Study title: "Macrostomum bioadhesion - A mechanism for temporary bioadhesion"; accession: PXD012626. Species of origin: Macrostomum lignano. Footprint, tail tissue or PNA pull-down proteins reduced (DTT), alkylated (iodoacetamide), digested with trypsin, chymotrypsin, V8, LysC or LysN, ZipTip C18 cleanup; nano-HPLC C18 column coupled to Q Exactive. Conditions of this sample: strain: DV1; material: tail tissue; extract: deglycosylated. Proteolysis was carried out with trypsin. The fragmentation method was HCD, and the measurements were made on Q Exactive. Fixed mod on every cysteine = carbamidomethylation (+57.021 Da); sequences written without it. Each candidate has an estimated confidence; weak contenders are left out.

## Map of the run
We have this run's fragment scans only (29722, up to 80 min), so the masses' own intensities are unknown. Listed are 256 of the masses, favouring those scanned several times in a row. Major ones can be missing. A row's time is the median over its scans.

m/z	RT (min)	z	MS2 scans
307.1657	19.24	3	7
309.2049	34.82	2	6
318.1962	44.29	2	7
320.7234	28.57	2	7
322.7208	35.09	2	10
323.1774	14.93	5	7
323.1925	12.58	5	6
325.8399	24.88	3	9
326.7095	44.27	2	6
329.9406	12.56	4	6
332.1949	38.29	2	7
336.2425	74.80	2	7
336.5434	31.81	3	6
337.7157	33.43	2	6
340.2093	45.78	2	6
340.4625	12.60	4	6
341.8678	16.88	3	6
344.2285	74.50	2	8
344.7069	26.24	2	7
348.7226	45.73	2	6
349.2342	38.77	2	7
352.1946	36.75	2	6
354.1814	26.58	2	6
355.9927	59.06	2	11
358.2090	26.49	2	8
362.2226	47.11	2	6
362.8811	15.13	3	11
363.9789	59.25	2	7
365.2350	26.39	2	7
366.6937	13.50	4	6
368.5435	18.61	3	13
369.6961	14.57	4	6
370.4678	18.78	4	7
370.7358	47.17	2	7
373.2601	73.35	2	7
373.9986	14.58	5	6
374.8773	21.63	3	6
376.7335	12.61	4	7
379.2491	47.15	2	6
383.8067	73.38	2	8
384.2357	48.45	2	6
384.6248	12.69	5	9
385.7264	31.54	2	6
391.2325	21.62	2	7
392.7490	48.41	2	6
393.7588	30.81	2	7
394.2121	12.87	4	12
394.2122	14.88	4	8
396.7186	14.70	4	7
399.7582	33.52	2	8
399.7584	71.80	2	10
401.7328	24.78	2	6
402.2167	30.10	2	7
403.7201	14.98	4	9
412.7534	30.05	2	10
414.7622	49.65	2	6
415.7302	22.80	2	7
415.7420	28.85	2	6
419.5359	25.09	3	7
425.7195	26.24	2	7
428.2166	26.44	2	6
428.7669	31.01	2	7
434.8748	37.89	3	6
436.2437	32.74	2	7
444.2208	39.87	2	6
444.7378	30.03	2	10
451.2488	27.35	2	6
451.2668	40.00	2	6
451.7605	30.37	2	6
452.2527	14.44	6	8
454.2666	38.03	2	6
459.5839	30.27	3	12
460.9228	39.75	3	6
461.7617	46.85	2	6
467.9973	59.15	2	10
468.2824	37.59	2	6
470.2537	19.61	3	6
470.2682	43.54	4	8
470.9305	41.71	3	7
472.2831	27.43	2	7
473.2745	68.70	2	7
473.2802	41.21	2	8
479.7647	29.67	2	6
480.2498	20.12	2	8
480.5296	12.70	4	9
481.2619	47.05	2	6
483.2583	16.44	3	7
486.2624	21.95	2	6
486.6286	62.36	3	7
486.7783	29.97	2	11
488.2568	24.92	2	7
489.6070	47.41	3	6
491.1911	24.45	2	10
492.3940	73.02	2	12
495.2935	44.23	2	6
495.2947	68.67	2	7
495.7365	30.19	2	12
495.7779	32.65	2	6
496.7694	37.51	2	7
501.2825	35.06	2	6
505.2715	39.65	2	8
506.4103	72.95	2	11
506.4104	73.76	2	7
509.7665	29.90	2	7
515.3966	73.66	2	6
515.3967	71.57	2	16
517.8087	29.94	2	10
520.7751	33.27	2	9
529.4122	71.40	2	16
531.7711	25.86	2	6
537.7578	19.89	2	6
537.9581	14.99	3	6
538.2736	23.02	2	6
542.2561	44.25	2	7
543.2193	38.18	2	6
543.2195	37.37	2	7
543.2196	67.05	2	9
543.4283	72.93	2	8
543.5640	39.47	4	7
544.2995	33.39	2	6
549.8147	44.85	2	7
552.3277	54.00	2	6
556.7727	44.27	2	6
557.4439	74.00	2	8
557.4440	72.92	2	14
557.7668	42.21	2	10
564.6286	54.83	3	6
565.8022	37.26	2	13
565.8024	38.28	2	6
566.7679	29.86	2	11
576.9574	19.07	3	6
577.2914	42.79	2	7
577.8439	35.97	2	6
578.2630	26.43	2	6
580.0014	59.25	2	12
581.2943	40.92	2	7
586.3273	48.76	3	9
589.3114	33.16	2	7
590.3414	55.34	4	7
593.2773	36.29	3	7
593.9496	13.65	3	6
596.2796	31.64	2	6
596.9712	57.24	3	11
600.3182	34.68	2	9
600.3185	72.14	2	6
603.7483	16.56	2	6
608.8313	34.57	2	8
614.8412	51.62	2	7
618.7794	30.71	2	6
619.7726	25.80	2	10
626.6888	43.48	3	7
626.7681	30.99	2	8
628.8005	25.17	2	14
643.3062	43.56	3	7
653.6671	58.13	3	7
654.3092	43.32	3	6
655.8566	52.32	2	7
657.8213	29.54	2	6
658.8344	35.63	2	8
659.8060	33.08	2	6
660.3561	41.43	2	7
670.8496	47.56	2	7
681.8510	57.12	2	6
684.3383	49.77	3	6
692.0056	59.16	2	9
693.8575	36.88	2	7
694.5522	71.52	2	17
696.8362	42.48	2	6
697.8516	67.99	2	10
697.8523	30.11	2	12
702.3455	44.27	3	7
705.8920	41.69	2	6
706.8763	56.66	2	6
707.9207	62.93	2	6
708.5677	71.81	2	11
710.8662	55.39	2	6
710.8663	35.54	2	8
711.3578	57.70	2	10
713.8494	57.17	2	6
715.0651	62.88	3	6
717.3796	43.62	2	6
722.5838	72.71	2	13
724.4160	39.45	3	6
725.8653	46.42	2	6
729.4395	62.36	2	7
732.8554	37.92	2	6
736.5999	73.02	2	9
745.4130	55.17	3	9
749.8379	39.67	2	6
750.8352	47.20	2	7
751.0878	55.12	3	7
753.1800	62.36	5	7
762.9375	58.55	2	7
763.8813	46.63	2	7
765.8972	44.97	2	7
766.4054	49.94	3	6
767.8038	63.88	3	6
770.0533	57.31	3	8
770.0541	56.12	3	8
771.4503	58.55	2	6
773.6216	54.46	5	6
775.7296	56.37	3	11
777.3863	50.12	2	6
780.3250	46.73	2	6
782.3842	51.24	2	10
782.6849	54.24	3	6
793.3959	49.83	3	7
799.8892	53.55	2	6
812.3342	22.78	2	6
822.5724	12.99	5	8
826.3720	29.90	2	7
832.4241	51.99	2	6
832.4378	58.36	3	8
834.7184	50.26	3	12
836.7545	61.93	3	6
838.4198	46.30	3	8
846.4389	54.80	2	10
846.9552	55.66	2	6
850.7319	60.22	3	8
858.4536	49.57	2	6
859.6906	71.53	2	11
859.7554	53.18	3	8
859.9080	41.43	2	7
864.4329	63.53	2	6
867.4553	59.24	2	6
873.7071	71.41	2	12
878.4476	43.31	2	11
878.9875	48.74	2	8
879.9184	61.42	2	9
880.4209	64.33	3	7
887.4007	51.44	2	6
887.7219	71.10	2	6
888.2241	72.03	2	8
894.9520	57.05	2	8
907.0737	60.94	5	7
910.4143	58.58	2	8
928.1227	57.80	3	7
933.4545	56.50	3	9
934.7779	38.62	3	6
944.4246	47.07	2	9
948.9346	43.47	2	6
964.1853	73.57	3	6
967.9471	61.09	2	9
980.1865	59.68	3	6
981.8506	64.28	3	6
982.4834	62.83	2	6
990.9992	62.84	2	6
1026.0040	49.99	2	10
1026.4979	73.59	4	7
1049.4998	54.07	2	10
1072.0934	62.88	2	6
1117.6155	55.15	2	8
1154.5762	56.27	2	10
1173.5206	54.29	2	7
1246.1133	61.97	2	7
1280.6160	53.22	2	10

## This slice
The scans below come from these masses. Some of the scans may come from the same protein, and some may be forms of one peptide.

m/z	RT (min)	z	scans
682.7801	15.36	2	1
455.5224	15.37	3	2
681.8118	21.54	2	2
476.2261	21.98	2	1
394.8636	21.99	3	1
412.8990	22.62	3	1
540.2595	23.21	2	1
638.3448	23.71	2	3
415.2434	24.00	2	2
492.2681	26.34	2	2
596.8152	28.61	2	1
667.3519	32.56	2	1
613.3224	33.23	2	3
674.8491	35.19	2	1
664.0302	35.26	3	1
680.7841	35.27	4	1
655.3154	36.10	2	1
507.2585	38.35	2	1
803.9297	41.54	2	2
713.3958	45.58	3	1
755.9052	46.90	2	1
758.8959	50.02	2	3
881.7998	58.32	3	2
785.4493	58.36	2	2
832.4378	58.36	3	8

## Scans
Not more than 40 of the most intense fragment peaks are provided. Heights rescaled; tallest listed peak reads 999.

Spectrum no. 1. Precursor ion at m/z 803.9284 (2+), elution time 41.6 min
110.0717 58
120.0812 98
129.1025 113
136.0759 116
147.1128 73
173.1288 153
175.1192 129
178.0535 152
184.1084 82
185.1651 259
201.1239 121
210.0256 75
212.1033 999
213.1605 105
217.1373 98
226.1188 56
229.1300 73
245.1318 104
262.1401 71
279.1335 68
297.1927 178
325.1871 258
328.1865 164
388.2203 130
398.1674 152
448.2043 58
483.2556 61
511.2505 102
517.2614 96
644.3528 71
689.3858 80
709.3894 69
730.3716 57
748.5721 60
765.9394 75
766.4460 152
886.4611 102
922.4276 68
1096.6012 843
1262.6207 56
Candidate: DAPNIPLGVNVEGPSK
Probability correct: 0.90
Next best: none close
From: Calponin-homology (CH) domain-containing protein (A0A1I8ITU4)
Interpreted peaks: 129.1025 y1-H2O | 147.1128 y1 | 325.1871 int. PNI | 388.2203 y4 | 398.1674 b4 | 483.2556 a5 | 511.2505 b5 | 517.2614 y5 | 730.3716 y7 | 886.4611 y9 | 1096.6012 y11

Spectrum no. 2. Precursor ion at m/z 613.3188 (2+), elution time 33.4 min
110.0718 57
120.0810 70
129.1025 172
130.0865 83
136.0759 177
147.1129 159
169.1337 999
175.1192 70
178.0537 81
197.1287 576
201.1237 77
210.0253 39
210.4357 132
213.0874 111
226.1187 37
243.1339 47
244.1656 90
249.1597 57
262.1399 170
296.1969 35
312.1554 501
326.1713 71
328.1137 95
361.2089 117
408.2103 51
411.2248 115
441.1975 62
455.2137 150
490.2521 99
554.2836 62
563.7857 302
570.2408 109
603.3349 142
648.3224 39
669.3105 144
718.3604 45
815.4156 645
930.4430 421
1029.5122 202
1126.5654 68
Candidate: VPVDPDIEVDK
Probability correct: 0.99
Next best: none close
From: Calponin-homology (CH) domain-containing protein (A0A1I8ITU4)
Interpreted peaks: 129.1025 y1-H2O | 130.0865 y1-NH3 | 147.1129 y1 | 169.1337 a2 | 197.1287 b2 | 213.0874 int. DP | 243.1339 int. IE | 262.1399 y2 | 296.1969 b3 | 312.1554 int. PVD | 326.1713 int. PDI | 328.1137 int. DPD | 361.2089 y3 | 408.2103 y7^2+ | 411.2248 b4 | 441.1975 int. DPDI | 455.2137 int. PDIE | 490.2521 y4 | 554.2836 int. PDIEV | 563.7857 y10^2+ | 603.3349 y5 | 669.3105 int. PDIEVD | 718.3604 y6 | 815.4156 y7 | 930.4430 y8 | 1029.5122 y9 | 1126.5654 y10

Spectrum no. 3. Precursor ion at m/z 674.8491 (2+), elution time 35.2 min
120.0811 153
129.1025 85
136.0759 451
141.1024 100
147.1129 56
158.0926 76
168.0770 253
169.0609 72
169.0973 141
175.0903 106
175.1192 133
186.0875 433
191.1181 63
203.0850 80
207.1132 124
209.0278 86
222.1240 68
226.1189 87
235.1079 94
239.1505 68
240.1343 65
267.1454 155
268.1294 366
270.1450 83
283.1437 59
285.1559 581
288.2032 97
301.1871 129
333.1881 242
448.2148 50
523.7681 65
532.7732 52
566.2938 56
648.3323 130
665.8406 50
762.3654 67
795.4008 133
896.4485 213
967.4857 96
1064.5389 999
Candidate: QGVPATFTVDASR
Probability correct: 0.99
Next best: none close
From: Calponin-homology (CH) domain-containing protein (A0A1I8ITU4)
Interpreted peaks: 120.0811 F immonium | 141.1024 int. PA-CO | 158.0926 a2 | 168.0770 b2-H2O | 169.0609 b2-NH3 | 169.0973 int. PA | 175.1192 y1 | 186.0875 b2 | 267.1454 b3-H2O | 268.1294 b3-NH3 | 270.1450 int. PAT | 285.1559 b3 | 333.1881 y3 | 448.2148 y4 | 523.7681 y10-H2O^2+ | 532.7732 y10^2+ | 648.3323 y6 | 665.8406 precursor-H2O^2+ | 795.4008 y7 | 896.4485 y8 | 967.4857 y9 | 1064.5389 y10

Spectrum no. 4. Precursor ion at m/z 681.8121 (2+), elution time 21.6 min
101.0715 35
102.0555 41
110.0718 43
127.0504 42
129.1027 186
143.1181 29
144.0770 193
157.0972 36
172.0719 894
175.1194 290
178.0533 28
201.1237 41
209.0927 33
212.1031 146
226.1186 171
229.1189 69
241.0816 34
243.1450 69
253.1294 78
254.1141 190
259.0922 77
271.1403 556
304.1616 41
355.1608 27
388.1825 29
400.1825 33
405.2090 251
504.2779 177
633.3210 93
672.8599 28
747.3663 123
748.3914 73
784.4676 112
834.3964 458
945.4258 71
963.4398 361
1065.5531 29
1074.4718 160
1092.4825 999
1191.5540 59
Candidate: NGVEESNEVTER
Probability correct: 0.99
Next best: none close
From: Ig-like domain-containing protein (BOX15_Mlig010706g1, A0A267FD31)
Interpreted peaks: 102.0555 E immonium | 129.1027 int. GV-CO | 144.0770 a2 | 157.0972 int. GV | 172.0719 b2 | 175.1194 y1 | 201.1237 int. VT | 229.1189 int. VE | 241.0816 int. EE-H2O | 243.1450 a3 | 253.1294 b3-H2O | 254.1141 b3-NH3 | 259.0922 int. EE | 271.1403 b3 | 304.1616 y2 | 388.1825 y3-NH3 | 400.1825 b4 | 405.2090 y3 | 504.2779 y4 | 633.3210 y5 | 747.3663 y6 | 834.3964 y7 | 945.4258 y8-H2O | 963.4398 y8 | 1074.4718 y9-H2O | 1092.4825 y9 | 1191.5540 y10

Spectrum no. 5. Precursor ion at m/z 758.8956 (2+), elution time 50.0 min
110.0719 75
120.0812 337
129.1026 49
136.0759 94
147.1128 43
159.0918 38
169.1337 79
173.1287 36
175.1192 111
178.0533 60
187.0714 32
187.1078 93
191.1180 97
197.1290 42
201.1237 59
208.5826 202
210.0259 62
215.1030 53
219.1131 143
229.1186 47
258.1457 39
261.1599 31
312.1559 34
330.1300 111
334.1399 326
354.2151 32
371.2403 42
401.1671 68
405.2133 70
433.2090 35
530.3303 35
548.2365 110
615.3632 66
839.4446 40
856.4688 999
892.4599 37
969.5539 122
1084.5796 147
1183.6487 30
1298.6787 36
Candidate: FADVDIPGSPFPVR
Probability correct: 0.99
Next best: none close
From: Calponin-homology (CH) domain-containing protein (A0A1I8ITU4)
Interpreted peaks: 120.0812 F immonium | 169.1337 int. PV-CO | 175.1192 y1 | 187.0714 int. AD | 187.1078 int. DV-CO | 191.1180 a2 | 197.1290 int. PV | 201.1237 int. DI-CO | 215.1030 int. DV | 219.1131 b2 | 229.1186 int. DI | 330.1300 int. DVD | 334.1399 b3 | 354.2151 y3-NH3 | 371.2403 y3 | 401.1671 int. ADVD | 405.2133 a4 | 433.2090 b4 | 548.2365 b5 | 615.3632 y5 | 839.4446 y8-NH3 | 856.4688 y8 | 969.5539 y9 | 1084.5796 y10 | 1183.6487 y11 | 1298.6787 y12

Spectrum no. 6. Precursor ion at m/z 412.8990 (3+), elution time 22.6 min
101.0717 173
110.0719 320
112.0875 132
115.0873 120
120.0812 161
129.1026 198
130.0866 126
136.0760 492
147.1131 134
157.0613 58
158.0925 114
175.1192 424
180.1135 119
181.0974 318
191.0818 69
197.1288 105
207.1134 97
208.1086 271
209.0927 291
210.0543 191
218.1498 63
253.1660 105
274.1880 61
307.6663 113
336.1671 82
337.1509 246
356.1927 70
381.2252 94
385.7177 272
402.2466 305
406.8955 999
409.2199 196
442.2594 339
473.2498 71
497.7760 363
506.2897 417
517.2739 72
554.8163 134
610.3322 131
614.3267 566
Candidate: QPQLRPDQVR
Probability correct: 0.99
Next best: none close
From: Calponin-homology (CH) domain-containing protein (A0A1I8ITU4)
Interpreted peaks: 101.0717 a1 | 112.0875 R-NH3 immonium | 158.0925 y1-NH3 | 175.1192 y1 | 208.1086 b2-H2O | 209.0927 b2-NH3 | 274.1880 y2 | 307.6663 y5^2+ | 336.1671 b3-H2O | 337.1509 b3-NH3 | 385.7177 y6^2+ | 402.2466 y3 | 406.8955 precursor-H2O^3+ | 409.2199 b7-H2O^2+ | 442.2594 y7^2+ | 473.2498 b8-H2O^2+ | 497.7760 y8-NH3^2+ | 506.2897 y8^2+ | 517.2739 y4 | 554.8163 y9^2+ | 614.3267 y5

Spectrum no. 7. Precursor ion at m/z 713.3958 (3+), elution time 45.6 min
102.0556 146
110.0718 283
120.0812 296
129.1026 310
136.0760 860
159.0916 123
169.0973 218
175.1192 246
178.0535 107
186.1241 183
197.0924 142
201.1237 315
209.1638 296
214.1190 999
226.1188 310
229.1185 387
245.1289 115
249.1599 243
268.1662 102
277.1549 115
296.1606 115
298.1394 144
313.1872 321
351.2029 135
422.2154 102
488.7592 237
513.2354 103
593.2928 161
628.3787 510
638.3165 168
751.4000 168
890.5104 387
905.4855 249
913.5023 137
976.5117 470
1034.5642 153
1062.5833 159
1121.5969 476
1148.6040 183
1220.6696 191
Candidate: VNVLAVGQHVSGSPFTVTAVR
Probability correct: 0.90
Next best: none close
From: Calponin-homology (CH) domain-containing protein (A0A1I8ITU4)
Interpreted peaks: 110.0718 H immonium | 120.0812 F immonium | 175.1192 y1 | 186.1241 a2 | 197.0924 b2-NH3 | 201.1237 int. TV | 214.1190 b2 | 245.1289 int. PF | 296.1606 b3-NH3 | 313.1872 b3 | 422.2154 int. VGQH | 628.3787 y6-H2O | 890.5104 y8 | 913.5023 y18^2+ | 1034.5642 y10 | 1121.5969 y11 | 1220.6696 y12
Probably co-isolated: VELKPPTPAEVPQISAEFGK (3+, m/z 713.06): 229.1185 b2 | 351.2029 y3 | 638.3165 y6 | 751.4000 y7 | 976.5117 y9 | 1062.5833 b10

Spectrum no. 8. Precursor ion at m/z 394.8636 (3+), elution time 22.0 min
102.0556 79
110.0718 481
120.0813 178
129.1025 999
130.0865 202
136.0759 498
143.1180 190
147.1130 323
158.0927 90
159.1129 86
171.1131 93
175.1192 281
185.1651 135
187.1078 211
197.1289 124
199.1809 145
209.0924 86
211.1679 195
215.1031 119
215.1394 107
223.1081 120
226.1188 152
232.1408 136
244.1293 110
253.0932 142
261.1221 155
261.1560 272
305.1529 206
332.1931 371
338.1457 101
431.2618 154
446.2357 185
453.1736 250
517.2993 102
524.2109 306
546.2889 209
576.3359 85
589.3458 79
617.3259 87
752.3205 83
Candidate: unidentified

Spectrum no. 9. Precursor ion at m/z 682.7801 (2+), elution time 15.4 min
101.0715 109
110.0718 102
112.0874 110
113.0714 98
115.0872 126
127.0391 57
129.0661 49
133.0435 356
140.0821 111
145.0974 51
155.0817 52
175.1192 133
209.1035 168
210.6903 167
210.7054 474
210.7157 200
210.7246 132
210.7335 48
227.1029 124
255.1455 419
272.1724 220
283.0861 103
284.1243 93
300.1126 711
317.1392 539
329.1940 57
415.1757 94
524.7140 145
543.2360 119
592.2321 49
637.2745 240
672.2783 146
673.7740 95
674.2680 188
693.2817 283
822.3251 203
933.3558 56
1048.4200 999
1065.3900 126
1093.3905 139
Candidate: CRPEETCCPR
Probability correct: 0.99
Next best: none close
From: Ig-like domain-containing protein (BOX15_Mlig010706g1, A0A267FD31)
Interpreted peaks: 112.0874 R-NH3 immonium | 133.0435 a1 | 175.1192 y1 | 227.1029 int. PE | 255.1455 y2-NH3 | 272.1724 y2 | 300.1126 b2-NH3 | 317.1392 b2 | 415.1757 y3-NH3 | 524.7140 y8^2+ | 543.2360 b4 | 592.2321 y4 | 672.2783 b5 | 673.7740 precursor-H2O^2+ | 674.2680 precursor-NH3^2+ | 693.2817 y5 | 822.3251 y6 | 933.3558 b7 | 1048.4200 y8 | 1065.3900 a8 | 1093.3905 b8

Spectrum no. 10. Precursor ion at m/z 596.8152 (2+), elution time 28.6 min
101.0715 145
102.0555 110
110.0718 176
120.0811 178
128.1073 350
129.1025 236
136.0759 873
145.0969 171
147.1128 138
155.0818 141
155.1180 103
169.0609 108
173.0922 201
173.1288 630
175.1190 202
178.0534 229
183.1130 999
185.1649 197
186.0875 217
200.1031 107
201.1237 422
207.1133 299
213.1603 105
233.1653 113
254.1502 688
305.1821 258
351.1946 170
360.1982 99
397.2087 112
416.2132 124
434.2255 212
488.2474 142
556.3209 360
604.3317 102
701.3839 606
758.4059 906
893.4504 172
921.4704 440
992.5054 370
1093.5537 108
Candidate: VTAYGPGLETGK
Probability correct: 0.99
Next best: none close
From: Calponin-homology (CH) domain-containing protein (A0A1I8ITU4)
Interpreted peaks: 102.0555 E immonium | 129.1025 y1-H2O | 136.0759 Y immonium | 145.0969 int. TA-CO | 147.1128 y1 | 155.0818 int. GP | 173.0922 int. TA | 173.1288 a2 | 183.1130 b2-H2O | 201.1237 b2 | 254.1502 b3-H2O | 305.1821 y3 | 351.1946 y7^2+ | 397.2087 int. PGLE | 416.2132 y4-H2O | 434.2255 y4 | 488.2474 y10-NH3^2+ | 604.3317 y6 | 701.3839 y7 | 758.4059 y8 | 921.4704 y9 | 992.5054 y10 | 1093.5537 y11

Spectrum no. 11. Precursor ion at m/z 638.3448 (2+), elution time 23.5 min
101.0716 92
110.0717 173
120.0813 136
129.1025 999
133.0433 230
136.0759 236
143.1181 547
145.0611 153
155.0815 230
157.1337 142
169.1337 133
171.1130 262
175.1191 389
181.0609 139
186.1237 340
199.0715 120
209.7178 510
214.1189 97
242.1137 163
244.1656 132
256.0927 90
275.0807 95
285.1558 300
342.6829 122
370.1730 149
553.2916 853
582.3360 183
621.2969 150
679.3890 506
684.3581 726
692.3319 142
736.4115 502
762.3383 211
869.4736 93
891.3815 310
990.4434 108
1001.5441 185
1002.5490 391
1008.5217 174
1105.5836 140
Candidate: AVPGSQGPPPNVR
Probability correct: 0.99
Next best: none close
From: Calponin-homology (CH) domain-containing protein (A0A1I8ITU4)
Interpreted peaks: 101.0716 Q immonium | 143.1181 a2 | 171.1130 b2 | 175.1191 y1 | 242.1137 int. PGS | 370.1730 int. PGSQ | 553.2916 y11^2+ | 582.3360 y5 | 679.3890 y6 | 736.4115 y7 | 1008.5217 y10 | 1105.5836 y11

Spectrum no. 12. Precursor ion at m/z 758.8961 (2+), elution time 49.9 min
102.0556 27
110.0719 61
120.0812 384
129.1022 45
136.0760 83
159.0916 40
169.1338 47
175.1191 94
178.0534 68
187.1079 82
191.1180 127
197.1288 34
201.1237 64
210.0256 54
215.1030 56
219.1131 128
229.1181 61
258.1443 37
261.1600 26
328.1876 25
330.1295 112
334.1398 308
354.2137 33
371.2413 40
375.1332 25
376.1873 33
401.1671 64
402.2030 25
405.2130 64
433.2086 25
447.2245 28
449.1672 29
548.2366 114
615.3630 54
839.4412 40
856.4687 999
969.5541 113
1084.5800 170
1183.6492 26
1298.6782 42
Same precursor as scan 5 and at about the same time. Shared peaks include that scan's y1, y3, y5, y8, y9, y10, y11 and y12.
Candidate: FADVDIPGSPFPVR
Probability correct: 0.99
Next best: none close
From: Calponin-homology (CH) domain-containing protein (A0A1I8ITU4)
Interpreted peaks: 120.0812 F immonium | 169.1338 int. PV-CO | 175.1191 y1 | 187.1079 int. DV-CO | 191.1180 a2 | 197.1288 int. PV | 201.1237 int. DI-CO | 215.1030 int. DV | 219.1131 b2 | 229.1181 int. DI | 328.1876 int. VDI | 330.1295 int. DVD | 334.1398 b3 | 354.2137 y3-NH3 | 371.2413 y3 | 401.1671 int. ADVD | 405.2130 a4 | 433.2086 b4 | 548.2366 b5 | 615.3630 y5 | 839.4412 y8-NH3 | 856.4687 y8 | 969.5541 y9 | 1084.5800 y10 | 1183.6492 y11 | 1298.6782 y12

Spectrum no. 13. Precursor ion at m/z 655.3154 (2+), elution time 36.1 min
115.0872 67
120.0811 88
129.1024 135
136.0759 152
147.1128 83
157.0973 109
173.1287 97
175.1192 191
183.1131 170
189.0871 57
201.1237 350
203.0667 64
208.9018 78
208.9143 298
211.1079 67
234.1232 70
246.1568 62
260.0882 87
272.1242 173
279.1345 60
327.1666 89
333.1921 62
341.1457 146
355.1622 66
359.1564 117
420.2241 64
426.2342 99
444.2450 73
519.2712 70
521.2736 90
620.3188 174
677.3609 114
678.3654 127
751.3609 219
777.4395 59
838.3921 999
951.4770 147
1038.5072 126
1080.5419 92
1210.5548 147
Candidate: VGDSISMTCIAR
Probability correct: 0.99
Next best: none close
From: Ig-like domain-containing protein (BOX15_Mlig010706g1, A0A267FD31)
Interpreted peaks: 129.1024 a2 | 157.0973 b2 | 173.1287 int. SI-CO | 175.1192 y1 | 183.1131 int. SI-H2O | 201.1237 int. SI | 203.0667 int. DS | 246.1568 y2 | 260.0882 int. GDS | 272.1242 b3 | 341.1457 b4-H2O | 359.1564 b4 | 519.2712 y4 | 620.3188 y5 | 751.3609 y6 | 838.3921 y7 | 951.4770 y8 | 1038.5072 y9 | 1210.5548 y11

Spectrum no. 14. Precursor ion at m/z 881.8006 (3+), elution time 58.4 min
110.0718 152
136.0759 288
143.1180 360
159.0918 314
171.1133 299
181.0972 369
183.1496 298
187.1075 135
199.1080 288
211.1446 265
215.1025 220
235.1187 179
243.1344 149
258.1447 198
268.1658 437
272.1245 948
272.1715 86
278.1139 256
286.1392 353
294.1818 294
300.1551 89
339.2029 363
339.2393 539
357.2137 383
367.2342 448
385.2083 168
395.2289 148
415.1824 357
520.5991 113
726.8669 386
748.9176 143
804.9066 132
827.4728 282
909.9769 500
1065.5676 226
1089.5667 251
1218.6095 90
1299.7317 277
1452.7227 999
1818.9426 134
Candidate: VDGLEPTIPLGVPHEFDILTGGNPR
Probability correct: 0.90
Next best: none close
From: Calponin-homology (CH) domain-containing protein (A0A1I8ITU4)
Interpreted peaks: 110.0718 H immonium | 187.1075 a2 | 215.1025 b2 | 268.1658 int. PLG | 272.1245 b3 | 272.1715 y2 | 286.1392 int. DGL | 300.1551 int. GLE | 357.2137 a4 | 367.2342 int. PLGV | 385.2083 b4 | 415.1824 int. DGLE | 726.8669 y13^2+ | 804.9066 y15^2+ | 827.4728 y8 | 909.9769 y17^2+ | 1065.5676 y20^2+ | 1089.5667 y10 | 1218.6095 y11 | 1452.7227 y13 | 1818.9426 y17

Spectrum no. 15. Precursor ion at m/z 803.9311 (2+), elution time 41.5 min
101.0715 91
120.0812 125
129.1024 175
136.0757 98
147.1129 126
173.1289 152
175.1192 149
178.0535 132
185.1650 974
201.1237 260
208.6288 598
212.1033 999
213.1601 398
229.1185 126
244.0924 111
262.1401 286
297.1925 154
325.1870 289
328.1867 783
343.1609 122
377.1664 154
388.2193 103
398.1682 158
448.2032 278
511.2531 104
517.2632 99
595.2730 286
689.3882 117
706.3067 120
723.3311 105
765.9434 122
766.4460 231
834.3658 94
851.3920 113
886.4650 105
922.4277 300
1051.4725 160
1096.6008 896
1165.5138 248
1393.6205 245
Same precursor as scan 1 and at about the same time. Recurring here: scan 1's b4, b5, y1, y4, y5, y9 and y11.
Candidate: DAPNIPLGVNVEGPSK
Probability correct: 0.90
Next best: none close
From: Calponin-homology (CH) domain-containing protein (A0A1I8ITU4)
Interpreted peaks: 129.1024 y1-H2O | 147.1129 y1 | 388.2193 y4 | 398.1682 b4 | 511.2531 b5 | 517.2632 y5 | 886.4650 y9 | 1096.6008 y11
Probably co-isolated: LVDLNEAQQFADDK (2+, m/z 803.39): 213.1601 b2 | 262.1401 y2 | 328.1867 b3 | 377.1664 y3 | 448.2032 y4 | 595.2730 y5 | 723.3311 y6 | 851.3920 y7 | 922.4277 y8 | 1051.4725 y9 | 1165.5138 y10 | 1393.6205 y12

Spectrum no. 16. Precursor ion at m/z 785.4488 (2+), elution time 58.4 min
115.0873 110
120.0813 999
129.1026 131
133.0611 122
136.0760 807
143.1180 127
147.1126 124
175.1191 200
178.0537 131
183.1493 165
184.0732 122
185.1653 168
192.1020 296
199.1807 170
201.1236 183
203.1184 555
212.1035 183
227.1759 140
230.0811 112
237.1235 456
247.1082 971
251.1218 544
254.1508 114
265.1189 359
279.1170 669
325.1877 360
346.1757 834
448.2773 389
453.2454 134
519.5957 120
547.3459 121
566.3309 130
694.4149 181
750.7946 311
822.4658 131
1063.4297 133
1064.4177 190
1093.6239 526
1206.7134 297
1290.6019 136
Candidate: YTVLGTLQFVSLTK
Probability correct: 0.99
Next best: none close
From: Ig-like domain-containing protein (BOX15_Mlig010706g1, A0A267FD31)
Interpreted peaks: 120.0813 F immonium | 129.1026 y1-H2O | 136.0760 Y immonium | 147.1126 y1 | 201.1236 int. TV | 237.1235 a2 | 247.1082 b2-H2O | 265.1189 b2 | 346.1757 b3-H2O | 448.2773 y4 | 547.3459 y5 | 694.4149 y6 | 822.4658 y7 | 1093.6239 y10 | 1206.7134 y11

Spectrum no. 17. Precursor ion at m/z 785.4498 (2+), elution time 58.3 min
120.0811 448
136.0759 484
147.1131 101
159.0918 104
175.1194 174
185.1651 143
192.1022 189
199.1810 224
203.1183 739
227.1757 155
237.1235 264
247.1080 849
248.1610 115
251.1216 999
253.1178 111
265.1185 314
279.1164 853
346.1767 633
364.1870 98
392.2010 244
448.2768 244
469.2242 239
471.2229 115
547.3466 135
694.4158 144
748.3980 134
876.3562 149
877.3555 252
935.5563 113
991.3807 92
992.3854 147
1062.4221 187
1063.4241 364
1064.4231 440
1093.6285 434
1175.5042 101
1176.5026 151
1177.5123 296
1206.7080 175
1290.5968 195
The same precursor as scan 16 and at about the same time. The peaks in common include that scan's b2, y1, y4, y5, y6, y10 and y11.
Candidate: YTVLGTLQFVSLTK
Probability correct: 0.99
Next best: none close
From: Ig-like domain-containing protein (BOX15_Mlig010706g1, A0A267FD31)
Interpreted peaks: 120.0811 F immonium | 136.0759 Y immonium | 147.1131 y1 | 237.1235 a2 | 247.1080 b2-H2O | 248.1610 y2 | 265.1185 b2 | 346.1767 b3-H2O | 364.1870 b3 | 448.2768 y4 | 547.3466 y5 | 694.4158 y6 | 935.5563 y8 | 1093.6285 y10 | 1206.7080 y11
Probably co-isolated: FMLLADYEDYMR (2+, m/z 783.85): 175.1194 y1 | 279.1164 b2 | 392.2010 b3 | 469.2242 y3 | 876.3562 y6 | 991.3807 y7 | 1062.4221 y8 | 1175.5042 y9

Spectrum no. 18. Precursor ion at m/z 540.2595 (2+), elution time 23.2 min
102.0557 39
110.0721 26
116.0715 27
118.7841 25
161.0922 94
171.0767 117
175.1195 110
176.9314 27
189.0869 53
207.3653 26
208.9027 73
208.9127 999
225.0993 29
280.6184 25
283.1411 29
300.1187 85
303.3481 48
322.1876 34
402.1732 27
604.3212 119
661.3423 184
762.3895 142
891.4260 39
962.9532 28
Candidate: TSETGPGQFR
Probability correct: 0.99
Next best: none close
From: Calponin-homology (CH) domain-containing protein (A0A1I8ITU4)
Interpreted peaks: 102.0557 E immonium | 161.0922 a2 | 171.0767 b2-H2O | 175.1195 y1 | 189.0869 b2 | 283.1411 int. PGQ | 300.1187 b3-H2O | 322.1876 y2 | 604.3212 y5 | 661.3423 y6 | 762.3895 y7 | 891.4260 y8

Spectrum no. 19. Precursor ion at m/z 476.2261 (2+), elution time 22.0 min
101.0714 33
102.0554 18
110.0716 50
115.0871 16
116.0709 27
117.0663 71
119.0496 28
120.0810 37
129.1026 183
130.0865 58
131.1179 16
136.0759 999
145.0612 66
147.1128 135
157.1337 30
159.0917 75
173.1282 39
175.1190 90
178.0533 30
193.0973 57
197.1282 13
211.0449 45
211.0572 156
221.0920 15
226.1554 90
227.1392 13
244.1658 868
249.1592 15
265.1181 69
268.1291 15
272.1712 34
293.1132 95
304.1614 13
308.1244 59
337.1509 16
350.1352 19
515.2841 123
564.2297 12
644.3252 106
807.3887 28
Candidate: SGYEGVDPK
Probability correct: 0.99
Next best: none close
From: Calponin-homology (CH) domain-containing protein (A0A1I8ITU4)
Interpreted peaks: 102.0554 E immonium | 117.0663 a2 | 129.1026 y1-H2O | 130.0865 y1-NH3 | 136.0759 Y immonium | 145.0612 b2 | 147.1128 y1 | 193.0973 int. GY-CO | 221.0920 int. GY | 226.1554 y2-H2O | 227.1392 y2-NH3 | 244.1658 y2 | 265.1181 int. YE-CO | 293.1132 int. YE | 308.1244 b3 | 350.1352 int. GYE | 515.2841 y5 | 644.3252 y6 | 807.3887 y7

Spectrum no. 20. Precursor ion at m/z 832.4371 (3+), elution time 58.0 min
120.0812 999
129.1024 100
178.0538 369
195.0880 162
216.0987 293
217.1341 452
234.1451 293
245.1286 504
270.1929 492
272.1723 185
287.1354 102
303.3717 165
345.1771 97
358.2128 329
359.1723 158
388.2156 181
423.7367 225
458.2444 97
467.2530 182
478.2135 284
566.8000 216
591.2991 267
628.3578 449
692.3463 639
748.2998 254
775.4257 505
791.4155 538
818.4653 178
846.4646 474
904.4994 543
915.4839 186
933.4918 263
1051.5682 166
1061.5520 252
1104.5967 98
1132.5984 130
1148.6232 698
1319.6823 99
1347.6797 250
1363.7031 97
Candidate: unidentified

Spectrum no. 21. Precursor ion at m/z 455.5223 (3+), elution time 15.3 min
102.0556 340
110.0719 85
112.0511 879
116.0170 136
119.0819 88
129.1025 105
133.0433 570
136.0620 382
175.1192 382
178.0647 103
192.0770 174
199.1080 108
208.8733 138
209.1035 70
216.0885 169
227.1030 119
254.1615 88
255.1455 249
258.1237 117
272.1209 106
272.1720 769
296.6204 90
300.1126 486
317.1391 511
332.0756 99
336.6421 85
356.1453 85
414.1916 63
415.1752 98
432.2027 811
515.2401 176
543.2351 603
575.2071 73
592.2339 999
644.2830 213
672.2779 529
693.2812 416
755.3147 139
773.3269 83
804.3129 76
Same neutral mass as scan 9, in a different charge state and at about the same time. Recurring here: scan 9's b2, b4, b5, y1, y2, y4 and y5.
Candidate: CRPEETCCPR
Probability correct: 0.99
Next best: none close
From: Ig-like domain-containing protein (BOX15_Mlig010706g1, A0A267FD31)
Interpreted peaks: 102.0556 E immonium | 133.0433 a1 | 175.1192 y1 | 199.1080 int. PE-CO | 227.1030 int. PE | 254.1615 y2-H2O | 255.1455 y2-NH3 | 272.1209 b4^2+ | 272.1720 y2 | 296.6204 y4^2+ | 300.1126 b2-NH3 | 317.1391 b2 | 336.6421 b5^2+ | 356.1453 int. PEE | 414.1916 b3 | 415.1752 y3-NH3 | 432.2027 y3 | 515.2401 a4 | 543.2351 b4 | 575.2071 y4-NH3 | 592.2339 y4 | 644.2830 a5 | 672.2779 b5 | 693.2812 y5 | 755.3147 b6-H2O | 773.3269 b6 | 804.3129 y6-H2O

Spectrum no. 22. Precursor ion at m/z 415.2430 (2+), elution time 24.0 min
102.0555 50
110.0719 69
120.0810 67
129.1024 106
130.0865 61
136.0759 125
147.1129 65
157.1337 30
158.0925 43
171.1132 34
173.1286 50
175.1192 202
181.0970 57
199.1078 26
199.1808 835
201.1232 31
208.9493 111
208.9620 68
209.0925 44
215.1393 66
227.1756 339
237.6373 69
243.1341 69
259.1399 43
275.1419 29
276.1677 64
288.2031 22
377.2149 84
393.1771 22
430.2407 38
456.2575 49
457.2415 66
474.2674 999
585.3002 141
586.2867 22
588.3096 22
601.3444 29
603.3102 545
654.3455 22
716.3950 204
Candidate: LLEPTTR
Probability correct: 0.99
Next best: none close
From: Ig-like domain-containing protein (BOX15_Mlig010706g1, A0A267FD31)
Interpreted peaks: 102.0555 E immonium | 158.0925 y1-NH3 | 171.1132 int. PT-CO | 175.1192 y1 | 181.0970 int. PT-H2O | 199.1078 int. PT | 199.1808 a2 | 215.1393 int. LE-CO | 227.1756 b2 | 237.6373 y4^2+ | 243.1341 int. LE | 259.1399 y2-NH3 | 276.1677 y2 | 377.2149 y3 | 456.2575 y4-H2O | 457.2415 y4-NH3 | 474.2674 y4 | 585.3002 y5-H2O | 586.2867 y5-NH3 | 603.3102 y5 | 716.3950 y6

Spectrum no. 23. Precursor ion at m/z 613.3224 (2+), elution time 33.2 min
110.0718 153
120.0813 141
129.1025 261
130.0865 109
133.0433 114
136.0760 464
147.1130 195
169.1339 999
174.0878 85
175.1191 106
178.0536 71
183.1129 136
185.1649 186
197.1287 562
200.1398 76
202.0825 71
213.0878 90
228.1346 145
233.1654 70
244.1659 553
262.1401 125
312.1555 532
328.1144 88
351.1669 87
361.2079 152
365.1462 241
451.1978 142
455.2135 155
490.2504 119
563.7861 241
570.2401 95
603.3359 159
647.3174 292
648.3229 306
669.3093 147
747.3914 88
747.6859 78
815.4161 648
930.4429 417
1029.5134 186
Same precursor as scan 2 and at about the same time. The peaks in common include scan 2's y2, y3, y4, y5, y7, y8, y9 and y10^2+.
Candidate: VPVDPDIEVDK
Probability correct: 0.99
Next best: none close
From: Calponin-homology (CH) domain-containing protein (A0A1I8ITU4)
Interpreted peaks: 129.1025 y1-H2O | 130.0865 y1-NH3 | 147.1130 y1 | 169.1339 a2 | 197.1287 b2 | 213.0878 int. DP | 262.1401 y2 | 312.1555 int. PVD | 328.1144 int. DPD | 361.2079 y3 | 455.2135 int. PDIE | 490.2504 y4 | 563.7861 y10^2+ | 603.3359 y5 | 669.3093 int. PDIEVD | 815.4161 y7 | 930.4429 y8 | 1029.5134 y9

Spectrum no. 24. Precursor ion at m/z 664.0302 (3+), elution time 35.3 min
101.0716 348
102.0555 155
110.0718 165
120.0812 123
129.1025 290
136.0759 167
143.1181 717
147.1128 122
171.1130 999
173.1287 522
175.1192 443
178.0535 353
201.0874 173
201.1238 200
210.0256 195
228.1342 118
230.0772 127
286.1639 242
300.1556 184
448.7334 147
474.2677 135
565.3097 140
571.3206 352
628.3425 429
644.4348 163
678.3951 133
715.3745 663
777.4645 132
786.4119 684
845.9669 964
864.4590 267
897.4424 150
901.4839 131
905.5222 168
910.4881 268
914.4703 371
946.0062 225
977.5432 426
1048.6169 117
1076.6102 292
Candidate: VAEPVRPDLVQASGPGLER
Probability correct: 0.99
Next best: none close
From: Calponin-homology (CH) domain-containing protein (A0A1I8ITU4)
Interpreted peaks: 101.0716 Q immonium | 102.0555 E immonium | 143.1181 a2 | 171.1130 b2 | 175.1192 y1 | 201.0874 int. AE | 228.1342 int. VQ | 286.1639 y5^2+ | 300.1556 b3 | 448.7334 y9-H2O^2+ | 474.2677 y4 | 565.3097 int. PVRPD | 571.3206 y5 | 628.3425 y6 | 678.3951 int. PVRPDL | 715.3745 y7 | 786.4119 y8 | 845.9669 y16^2+ | 864.4590 b8 | 897.4424 y9-NH3 | 901.4839 y17-H2O^2+ | 910.4881 y17^2+ | 914.4703 y9 | 946.0062 y18^2+ | 977.5432 b9 | 1048.6169 a10 | 1076.6102 b10

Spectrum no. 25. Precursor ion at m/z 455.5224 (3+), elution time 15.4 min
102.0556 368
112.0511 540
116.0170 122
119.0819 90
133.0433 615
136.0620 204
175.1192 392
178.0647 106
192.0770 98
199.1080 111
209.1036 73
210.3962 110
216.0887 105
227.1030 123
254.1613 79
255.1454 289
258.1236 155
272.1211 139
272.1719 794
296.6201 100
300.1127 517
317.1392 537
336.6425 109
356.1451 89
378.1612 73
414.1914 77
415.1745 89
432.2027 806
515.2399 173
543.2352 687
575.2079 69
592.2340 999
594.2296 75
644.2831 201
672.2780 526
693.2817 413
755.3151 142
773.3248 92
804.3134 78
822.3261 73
The same neutral mass as scan 9, in a different charge state and at about the same time. Shared peaks include scan 9's b2, b4, b5, y1, y2, y4, y5 and y6.
Candidate: CRPEETCCPR
Probability correct: 0.99
Next best: none close
From: Ig-like domain-containing protein (BOX15_Mlig010706g1, A0A267FD31)
Interpreted peaks: 102.0556 E immonium | 133.0433 a1 | 175.1192 y1 | 199.1080 int. PE-CO | 227.1030 int. PE | 254.1613 y2-H2O | 255.1454 y2-NH3 | 272.1211 b4^2+ | 272.1719 y2 | 296.6201 y4^2+ | 300.1127 b2-NH3 | 317.1392 b2 | 336.6425 b5^2+ | 356.1451 int. PEE | 378.1612 b6-H2O^2+ | 414.1914 b3 | 415.1745 y3-NH3 | 432.2027 y3 | 515.2399 a4 | 543.2352 b4 | 575.2079 y4-NH3 | 592.2340 y4 | 644.2831 a5 | 672.2780 b5 | 693.2817 y5 | 755.3151 b6-H2O | 773.3248 b6 | 804.3134 y6-H2O | 822.3261 y6

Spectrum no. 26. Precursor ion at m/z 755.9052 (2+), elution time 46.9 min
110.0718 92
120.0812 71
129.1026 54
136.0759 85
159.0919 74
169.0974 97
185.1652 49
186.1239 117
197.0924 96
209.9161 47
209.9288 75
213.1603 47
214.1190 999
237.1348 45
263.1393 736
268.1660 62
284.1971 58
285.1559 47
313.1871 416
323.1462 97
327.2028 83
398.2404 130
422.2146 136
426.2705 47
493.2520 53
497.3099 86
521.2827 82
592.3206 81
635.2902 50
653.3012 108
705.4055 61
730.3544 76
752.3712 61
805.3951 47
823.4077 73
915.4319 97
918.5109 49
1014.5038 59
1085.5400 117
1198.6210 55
Against scan 7, the neutral mass is about 627.37 Da lighter. The peaks in common include scan 7's b2 and b3. Moved by the same mass: scan 7's y8 to 263.1393 (y2 here).
Candidate: VNVLAVGQHVSGSPF
Probability correct: 0.99
Next best: none close
From: Calponin-homology (CH) domain-containing protein (A0A1I8ITU4)
Interpreted peaks: 110.0718 H immonium | 120.0812 F immonium | 185.1652 int. VL-CO | 186.1239 a2 | 197.0924 b2-NH3 | 213.1603 int. VL | 214.1190 b2 | 237.1348 int. HV | 263.1393 y2 | 284.1971 int. VLA | 285.1559 int. VGQ | 313.1871 b3 | 323.1462 int. GQH | 327.2028 int. NVL | 398.2404 int. NVLA | 422.2146 int. VGQH | 426.2705 b4 | 497.3099 b5 | 730.3544 y7 | 915.4319 y9 | 918.5109 b9 | 1014.5038 y10 | 1085.5400 y11 | 1198.6210 y12

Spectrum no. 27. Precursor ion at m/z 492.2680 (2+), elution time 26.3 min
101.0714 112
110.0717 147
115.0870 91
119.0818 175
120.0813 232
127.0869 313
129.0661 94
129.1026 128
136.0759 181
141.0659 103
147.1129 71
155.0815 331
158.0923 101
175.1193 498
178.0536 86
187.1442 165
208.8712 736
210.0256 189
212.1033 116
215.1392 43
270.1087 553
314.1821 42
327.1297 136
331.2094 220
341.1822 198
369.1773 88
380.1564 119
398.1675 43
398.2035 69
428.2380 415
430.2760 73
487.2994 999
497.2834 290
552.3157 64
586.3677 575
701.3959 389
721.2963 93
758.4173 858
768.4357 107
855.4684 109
Candidate: AGPGDVGVGVR
Probability correct: 0.99
Next best: none close
From: Calponin-homology (CH) domain-containing protein (A0A1I8ITU4)
Interpreted peaks: 101.0714 a2 | 127.0869 int. GP-CO | 129.0661 b2 | 155.0815 int. GP | 158.0923 y1-NH3 | 175.1193 y1 | 212.1033 int. GPG | 270.1087 int. PGD | 314.1821 y3-NH3 | 327.1297 int. GPGD | 331.2094 y3 | 369.1773 int. PGDV | 380.1564 b5-H2O | 398.1675 b5 | 428.2380 y9^2+ | 430.2760 y4 | 487.2994 y5 | 586.3677 y6 | 701.3959 y7 | 758.4173 y8 | 855.4684 y9

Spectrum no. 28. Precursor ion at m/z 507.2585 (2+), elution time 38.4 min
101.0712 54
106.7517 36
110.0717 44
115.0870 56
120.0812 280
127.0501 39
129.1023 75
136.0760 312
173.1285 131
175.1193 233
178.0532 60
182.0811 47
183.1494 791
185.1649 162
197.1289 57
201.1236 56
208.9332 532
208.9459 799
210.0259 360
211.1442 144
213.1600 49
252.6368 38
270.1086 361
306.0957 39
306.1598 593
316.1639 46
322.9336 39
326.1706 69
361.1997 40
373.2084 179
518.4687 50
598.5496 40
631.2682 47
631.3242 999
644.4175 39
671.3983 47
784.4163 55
Candidate: GDPIPLDMR
Probability correct: 0.90
Next best: none close
From: Calponin-homology (CH) domain-containing protein (A0A1I8ITU4)
Interpreted peaks: 175.1193 y1 | 270.1086 b3 | 306.1598 y2 | 316.1639 y5^2+ | 326.1706 int. DPI | 631.3242 y5

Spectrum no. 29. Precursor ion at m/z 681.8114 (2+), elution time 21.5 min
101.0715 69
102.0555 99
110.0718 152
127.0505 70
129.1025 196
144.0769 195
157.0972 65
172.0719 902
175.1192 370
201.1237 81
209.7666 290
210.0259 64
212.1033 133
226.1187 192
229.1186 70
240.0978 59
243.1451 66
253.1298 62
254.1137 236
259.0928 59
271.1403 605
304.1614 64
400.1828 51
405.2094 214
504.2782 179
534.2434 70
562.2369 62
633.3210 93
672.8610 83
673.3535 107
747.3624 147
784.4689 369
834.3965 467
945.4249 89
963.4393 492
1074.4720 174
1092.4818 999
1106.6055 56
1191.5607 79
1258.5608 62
Same precursor as scan 4 and at about the same time. Recurring here: scan 4's y3, y4, y5, y6, y7, y8, y9 and y10.
Candidate: NGVEESNEVTER
Probability correct: 0.99
Next best: none close
From: Ig-like domain-containing protein (BOX15_Mlig010706g1, A0A267FD31)
Interpreted peaks: 102.0555 E immonium | 129.1025 int. GV-CO | 144.0769 a2 | 157.0972 int. GV | 172.0719 b2 | 175.1192 y1 | 201.1237 int. VT | 229.1186 int. VE | 243.1451 a3 | 253.1298 b3-H2O | 254.1137 b3-NH3 | 259.0928 int. EE | 271.1403 b3 | 304.1614 y2 | 400.1828 b4 | 405.2094 y3 | 504.2782 y4 | 633.3210 y5 | 747.3624 y6 | 834.3965 y7 | 945.4249 y8-H2O | 963.4393 y8 | 1074.4720 y9-H2O | 1092.4818 y9 | 1191.5607 y10

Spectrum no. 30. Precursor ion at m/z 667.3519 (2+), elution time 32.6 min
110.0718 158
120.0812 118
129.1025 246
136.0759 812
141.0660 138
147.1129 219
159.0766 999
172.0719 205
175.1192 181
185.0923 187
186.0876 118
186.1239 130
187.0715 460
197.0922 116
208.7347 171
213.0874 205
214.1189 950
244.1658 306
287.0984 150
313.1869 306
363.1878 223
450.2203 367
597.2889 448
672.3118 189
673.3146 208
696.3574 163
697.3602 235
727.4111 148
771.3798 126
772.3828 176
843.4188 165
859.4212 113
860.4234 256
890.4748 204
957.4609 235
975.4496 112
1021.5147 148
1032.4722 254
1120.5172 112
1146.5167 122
Candidate: VNVMYAGQQVPK
Probability correct: 0.99
Next best: none close
From: Calponin-homology (CH) domain-containing protein (A0A1I8ITU4)
Interpreted peaks: 129.1025 y1-H2O | 136.0759 Y immonium | 147.1129 y1 | 186.1239 a2 | 197.0922 b2-NH3 | 214.1189 b2 | 244.1658 y2 | 313.1869 b3 | 727.4111 y7 | 890.4748 y8 | 1021.5147 y9

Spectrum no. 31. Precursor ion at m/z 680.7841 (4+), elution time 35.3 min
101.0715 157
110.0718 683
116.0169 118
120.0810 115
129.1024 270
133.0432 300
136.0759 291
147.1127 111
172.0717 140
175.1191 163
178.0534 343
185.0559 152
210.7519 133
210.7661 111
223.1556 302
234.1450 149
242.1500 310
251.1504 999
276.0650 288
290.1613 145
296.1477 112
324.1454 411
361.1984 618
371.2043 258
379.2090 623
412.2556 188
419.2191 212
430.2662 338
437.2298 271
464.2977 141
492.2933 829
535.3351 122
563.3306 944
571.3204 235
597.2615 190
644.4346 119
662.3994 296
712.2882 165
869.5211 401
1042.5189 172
Candidate: HWLCDGQDDCGNGYDENLSLHSK
Probability correct: 0.90
Next best: none close
From: Ig-like domain-containing protein (BOX15_Mlig010706g1, A0A267FD31)
Interpreted peaks: 101.0715 Q immonium | 110.0718 H immonium | 129.1024 y1-H2O | 133.0432 C(cam) immonium | 136.0759 Y immonium | 147.1127 y1 | 234.1450 y2 | 296.1477 a2 | 324.1454 b2 | 371.2043 y3 | 419.2191 b3-H2O | 437.2298 b3 | 571.3204 y5 | 597.2615 b4 | 712.2882 b5 | 1042.5189 y9

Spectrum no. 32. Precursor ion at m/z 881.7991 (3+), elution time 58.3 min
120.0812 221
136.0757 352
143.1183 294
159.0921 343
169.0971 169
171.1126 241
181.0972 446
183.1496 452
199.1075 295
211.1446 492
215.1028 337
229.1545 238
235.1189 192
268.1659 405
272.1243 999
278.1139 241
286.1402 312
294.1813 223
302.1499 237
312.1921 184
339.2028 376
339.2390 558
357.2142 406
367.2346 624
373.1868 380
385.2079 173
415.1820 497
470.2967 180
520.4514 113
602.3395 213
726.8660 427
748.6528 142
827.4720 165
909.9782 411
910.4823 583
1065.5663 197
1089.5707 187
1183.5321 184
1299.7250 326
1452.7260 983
Same precursor as scan 14 and at about the same time. Recurring here: that scan's b3, b4, y8, y10, y13, y13^2+, y17^2+ and y20^2+.
Candidate: VDGLEPTIPLGVPHEFDILTGGNPR
Probability correct: 0.90
Next best: none close
From: Calponin-homology (CH) domain-containing protein (A0A1I8ITU4)
Interpreted peaks: 120.0812 F immonium | 215.1028 b2 | 268.1659 int. PLG | 272.1243 b3 | 286.1402 int. DGL | 294.1813 int. PTI-H2O | 312.1921 int. PTI | 357.2142 a4 | 367.2346 int. PLGV | 385.2079 b4 | 415.1820 int. DGLE | 726.8660 y13^2+ | 827.4720 y8 | 909.9782 y17^2+ | 910.4823 y17^2+ iso1 | 1065.5663 y20^2+ | 1089.5707 y10 | 1452.7260 y13

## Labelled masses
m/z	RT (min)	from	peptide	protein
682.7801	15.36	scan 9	CRPEETCCPR	Ig-like domain-containing protein (A0A267FD31)
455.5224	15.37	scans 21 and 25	CRPEETCCPR	Ig-like domain-containing protein (A0A267FD31)
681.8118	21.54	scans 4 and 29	NGVEESNEVTER	Ig-like domain-containing protein (A0A267FD31)
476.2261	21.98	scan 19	SGYEGVDPK	Calponin-homology (CH) domain-containing protein (A0A1I8ITU4)
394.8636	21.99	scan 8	not assigned	-
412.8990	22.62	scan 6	QPQLRPDQVR	Calponin-homology (CH) domain-containing protein (A0A1I8ITU4)
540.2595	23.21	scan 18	TSETGPGQFR	Calponin-homology (CH) domain-containing protein (A0A1I8ITU4)
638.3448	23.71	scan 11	AVPGSQGPPPNVR	Calponin-homology (CH) domain-containing protein (A0A1I8ITU4)
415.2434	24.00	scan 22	LLEPTTR	Ig-like domain-containing protein (A0A267FD31)
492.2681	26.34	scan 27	AGPGDVGVGVR	Calponin-homology (CH) domain-containing protein (A0A1I8ITU4)
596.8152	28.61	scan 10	VTAYGPGLETGK	Calponin-homology (CH) domain-containing protein (A0A1I8ITU4)
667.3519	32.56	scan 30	VNVMYAGQQVPK	Calponin-homology (CH) domain-containing protein (A0A1I8ITU4)
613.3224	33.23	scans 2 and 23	VPVDPDIEVDK	Calponin-homology (CH) domain-containing protein (A0A1I8ITU4)
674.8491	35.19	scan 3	QGVPATFTVDASR	Calponin-homology (CH) domain-containing protein (A0A1I8ITU4)
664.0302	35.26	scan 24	VAEPVRPDLVQASGPGLER	Calponin-homology (CH) domain-containing protein (A0A1I8ITU4)
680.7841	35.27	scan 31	HWLCDGQDDCGNGYDENLSLHSK	Ig-like domain-containing protein (A0A267FD31)
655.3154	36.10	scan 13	VGDSISMTCIAR	Ig-like domain-containing protein (A0A267FD31)
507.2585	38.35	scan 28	GDPIPLDMR	Calponin-homology (CH) domain-containing protein (A0A1I8ITU4)
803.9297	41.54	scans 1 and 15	DAPNIPLGVNVEGPSK	Calponin-homology (CH) domain-containing protein (A0A1I8ITU4)
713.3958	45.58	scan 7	VNVLAVGQHVSGSPFTVTAVR	Calponin-homology (CH) domain-containing protein (A0A1I8ITU4)
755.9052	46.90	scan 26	VNVLAVGQHVSGSPF	Calponin-homology (CH) domain-containing protein (A0A1I8ITU4)
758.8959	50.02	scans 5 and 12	FADVDIPGSPFPVR	Calponin-homology (CH) domain-containing protein (A0A1I8ITU4)
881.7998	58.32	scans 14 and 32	VDGLEPTIPLGVPHEFDILTGGNPR	Calponin-homology (CH) domain-containing protein (A0A1I8ITU4)
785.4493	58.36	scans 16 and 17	YTVLGTLQFVSLTK	Ig-like domain-containing protein (A0A267FD31)
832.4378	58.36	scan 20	not assigned	-

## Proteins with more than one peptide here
- Scans 1, 2, 3, 5, 6, 7, 10, 11, 12, 14, 15, 18, 19, 23, 24, 26, 27, 28, 30 and 32: 16 peptides of Calponin-homology (CH) domain-containing protein (A0A1I8ITU4). These scans cover residues 57-66, 111-119, 158-176, 192-202, 214-223, 252-262, 265-289, 394-406, 429-444, 471-500, 733-746, 756-767, 770-782 and 826-837 of its 1943 residues.
- Scans 4, 9, 13, 16, 17, 21, 22, 25, 29 and 31: 6 peptides of Ig-like domain-containing protein (BOX15_Mlig010706g1, A0A267FD31). These scans cover residues 693-715, 726-735, 770-776, 783-794, 813-824 and 830-843 of its 871 residues.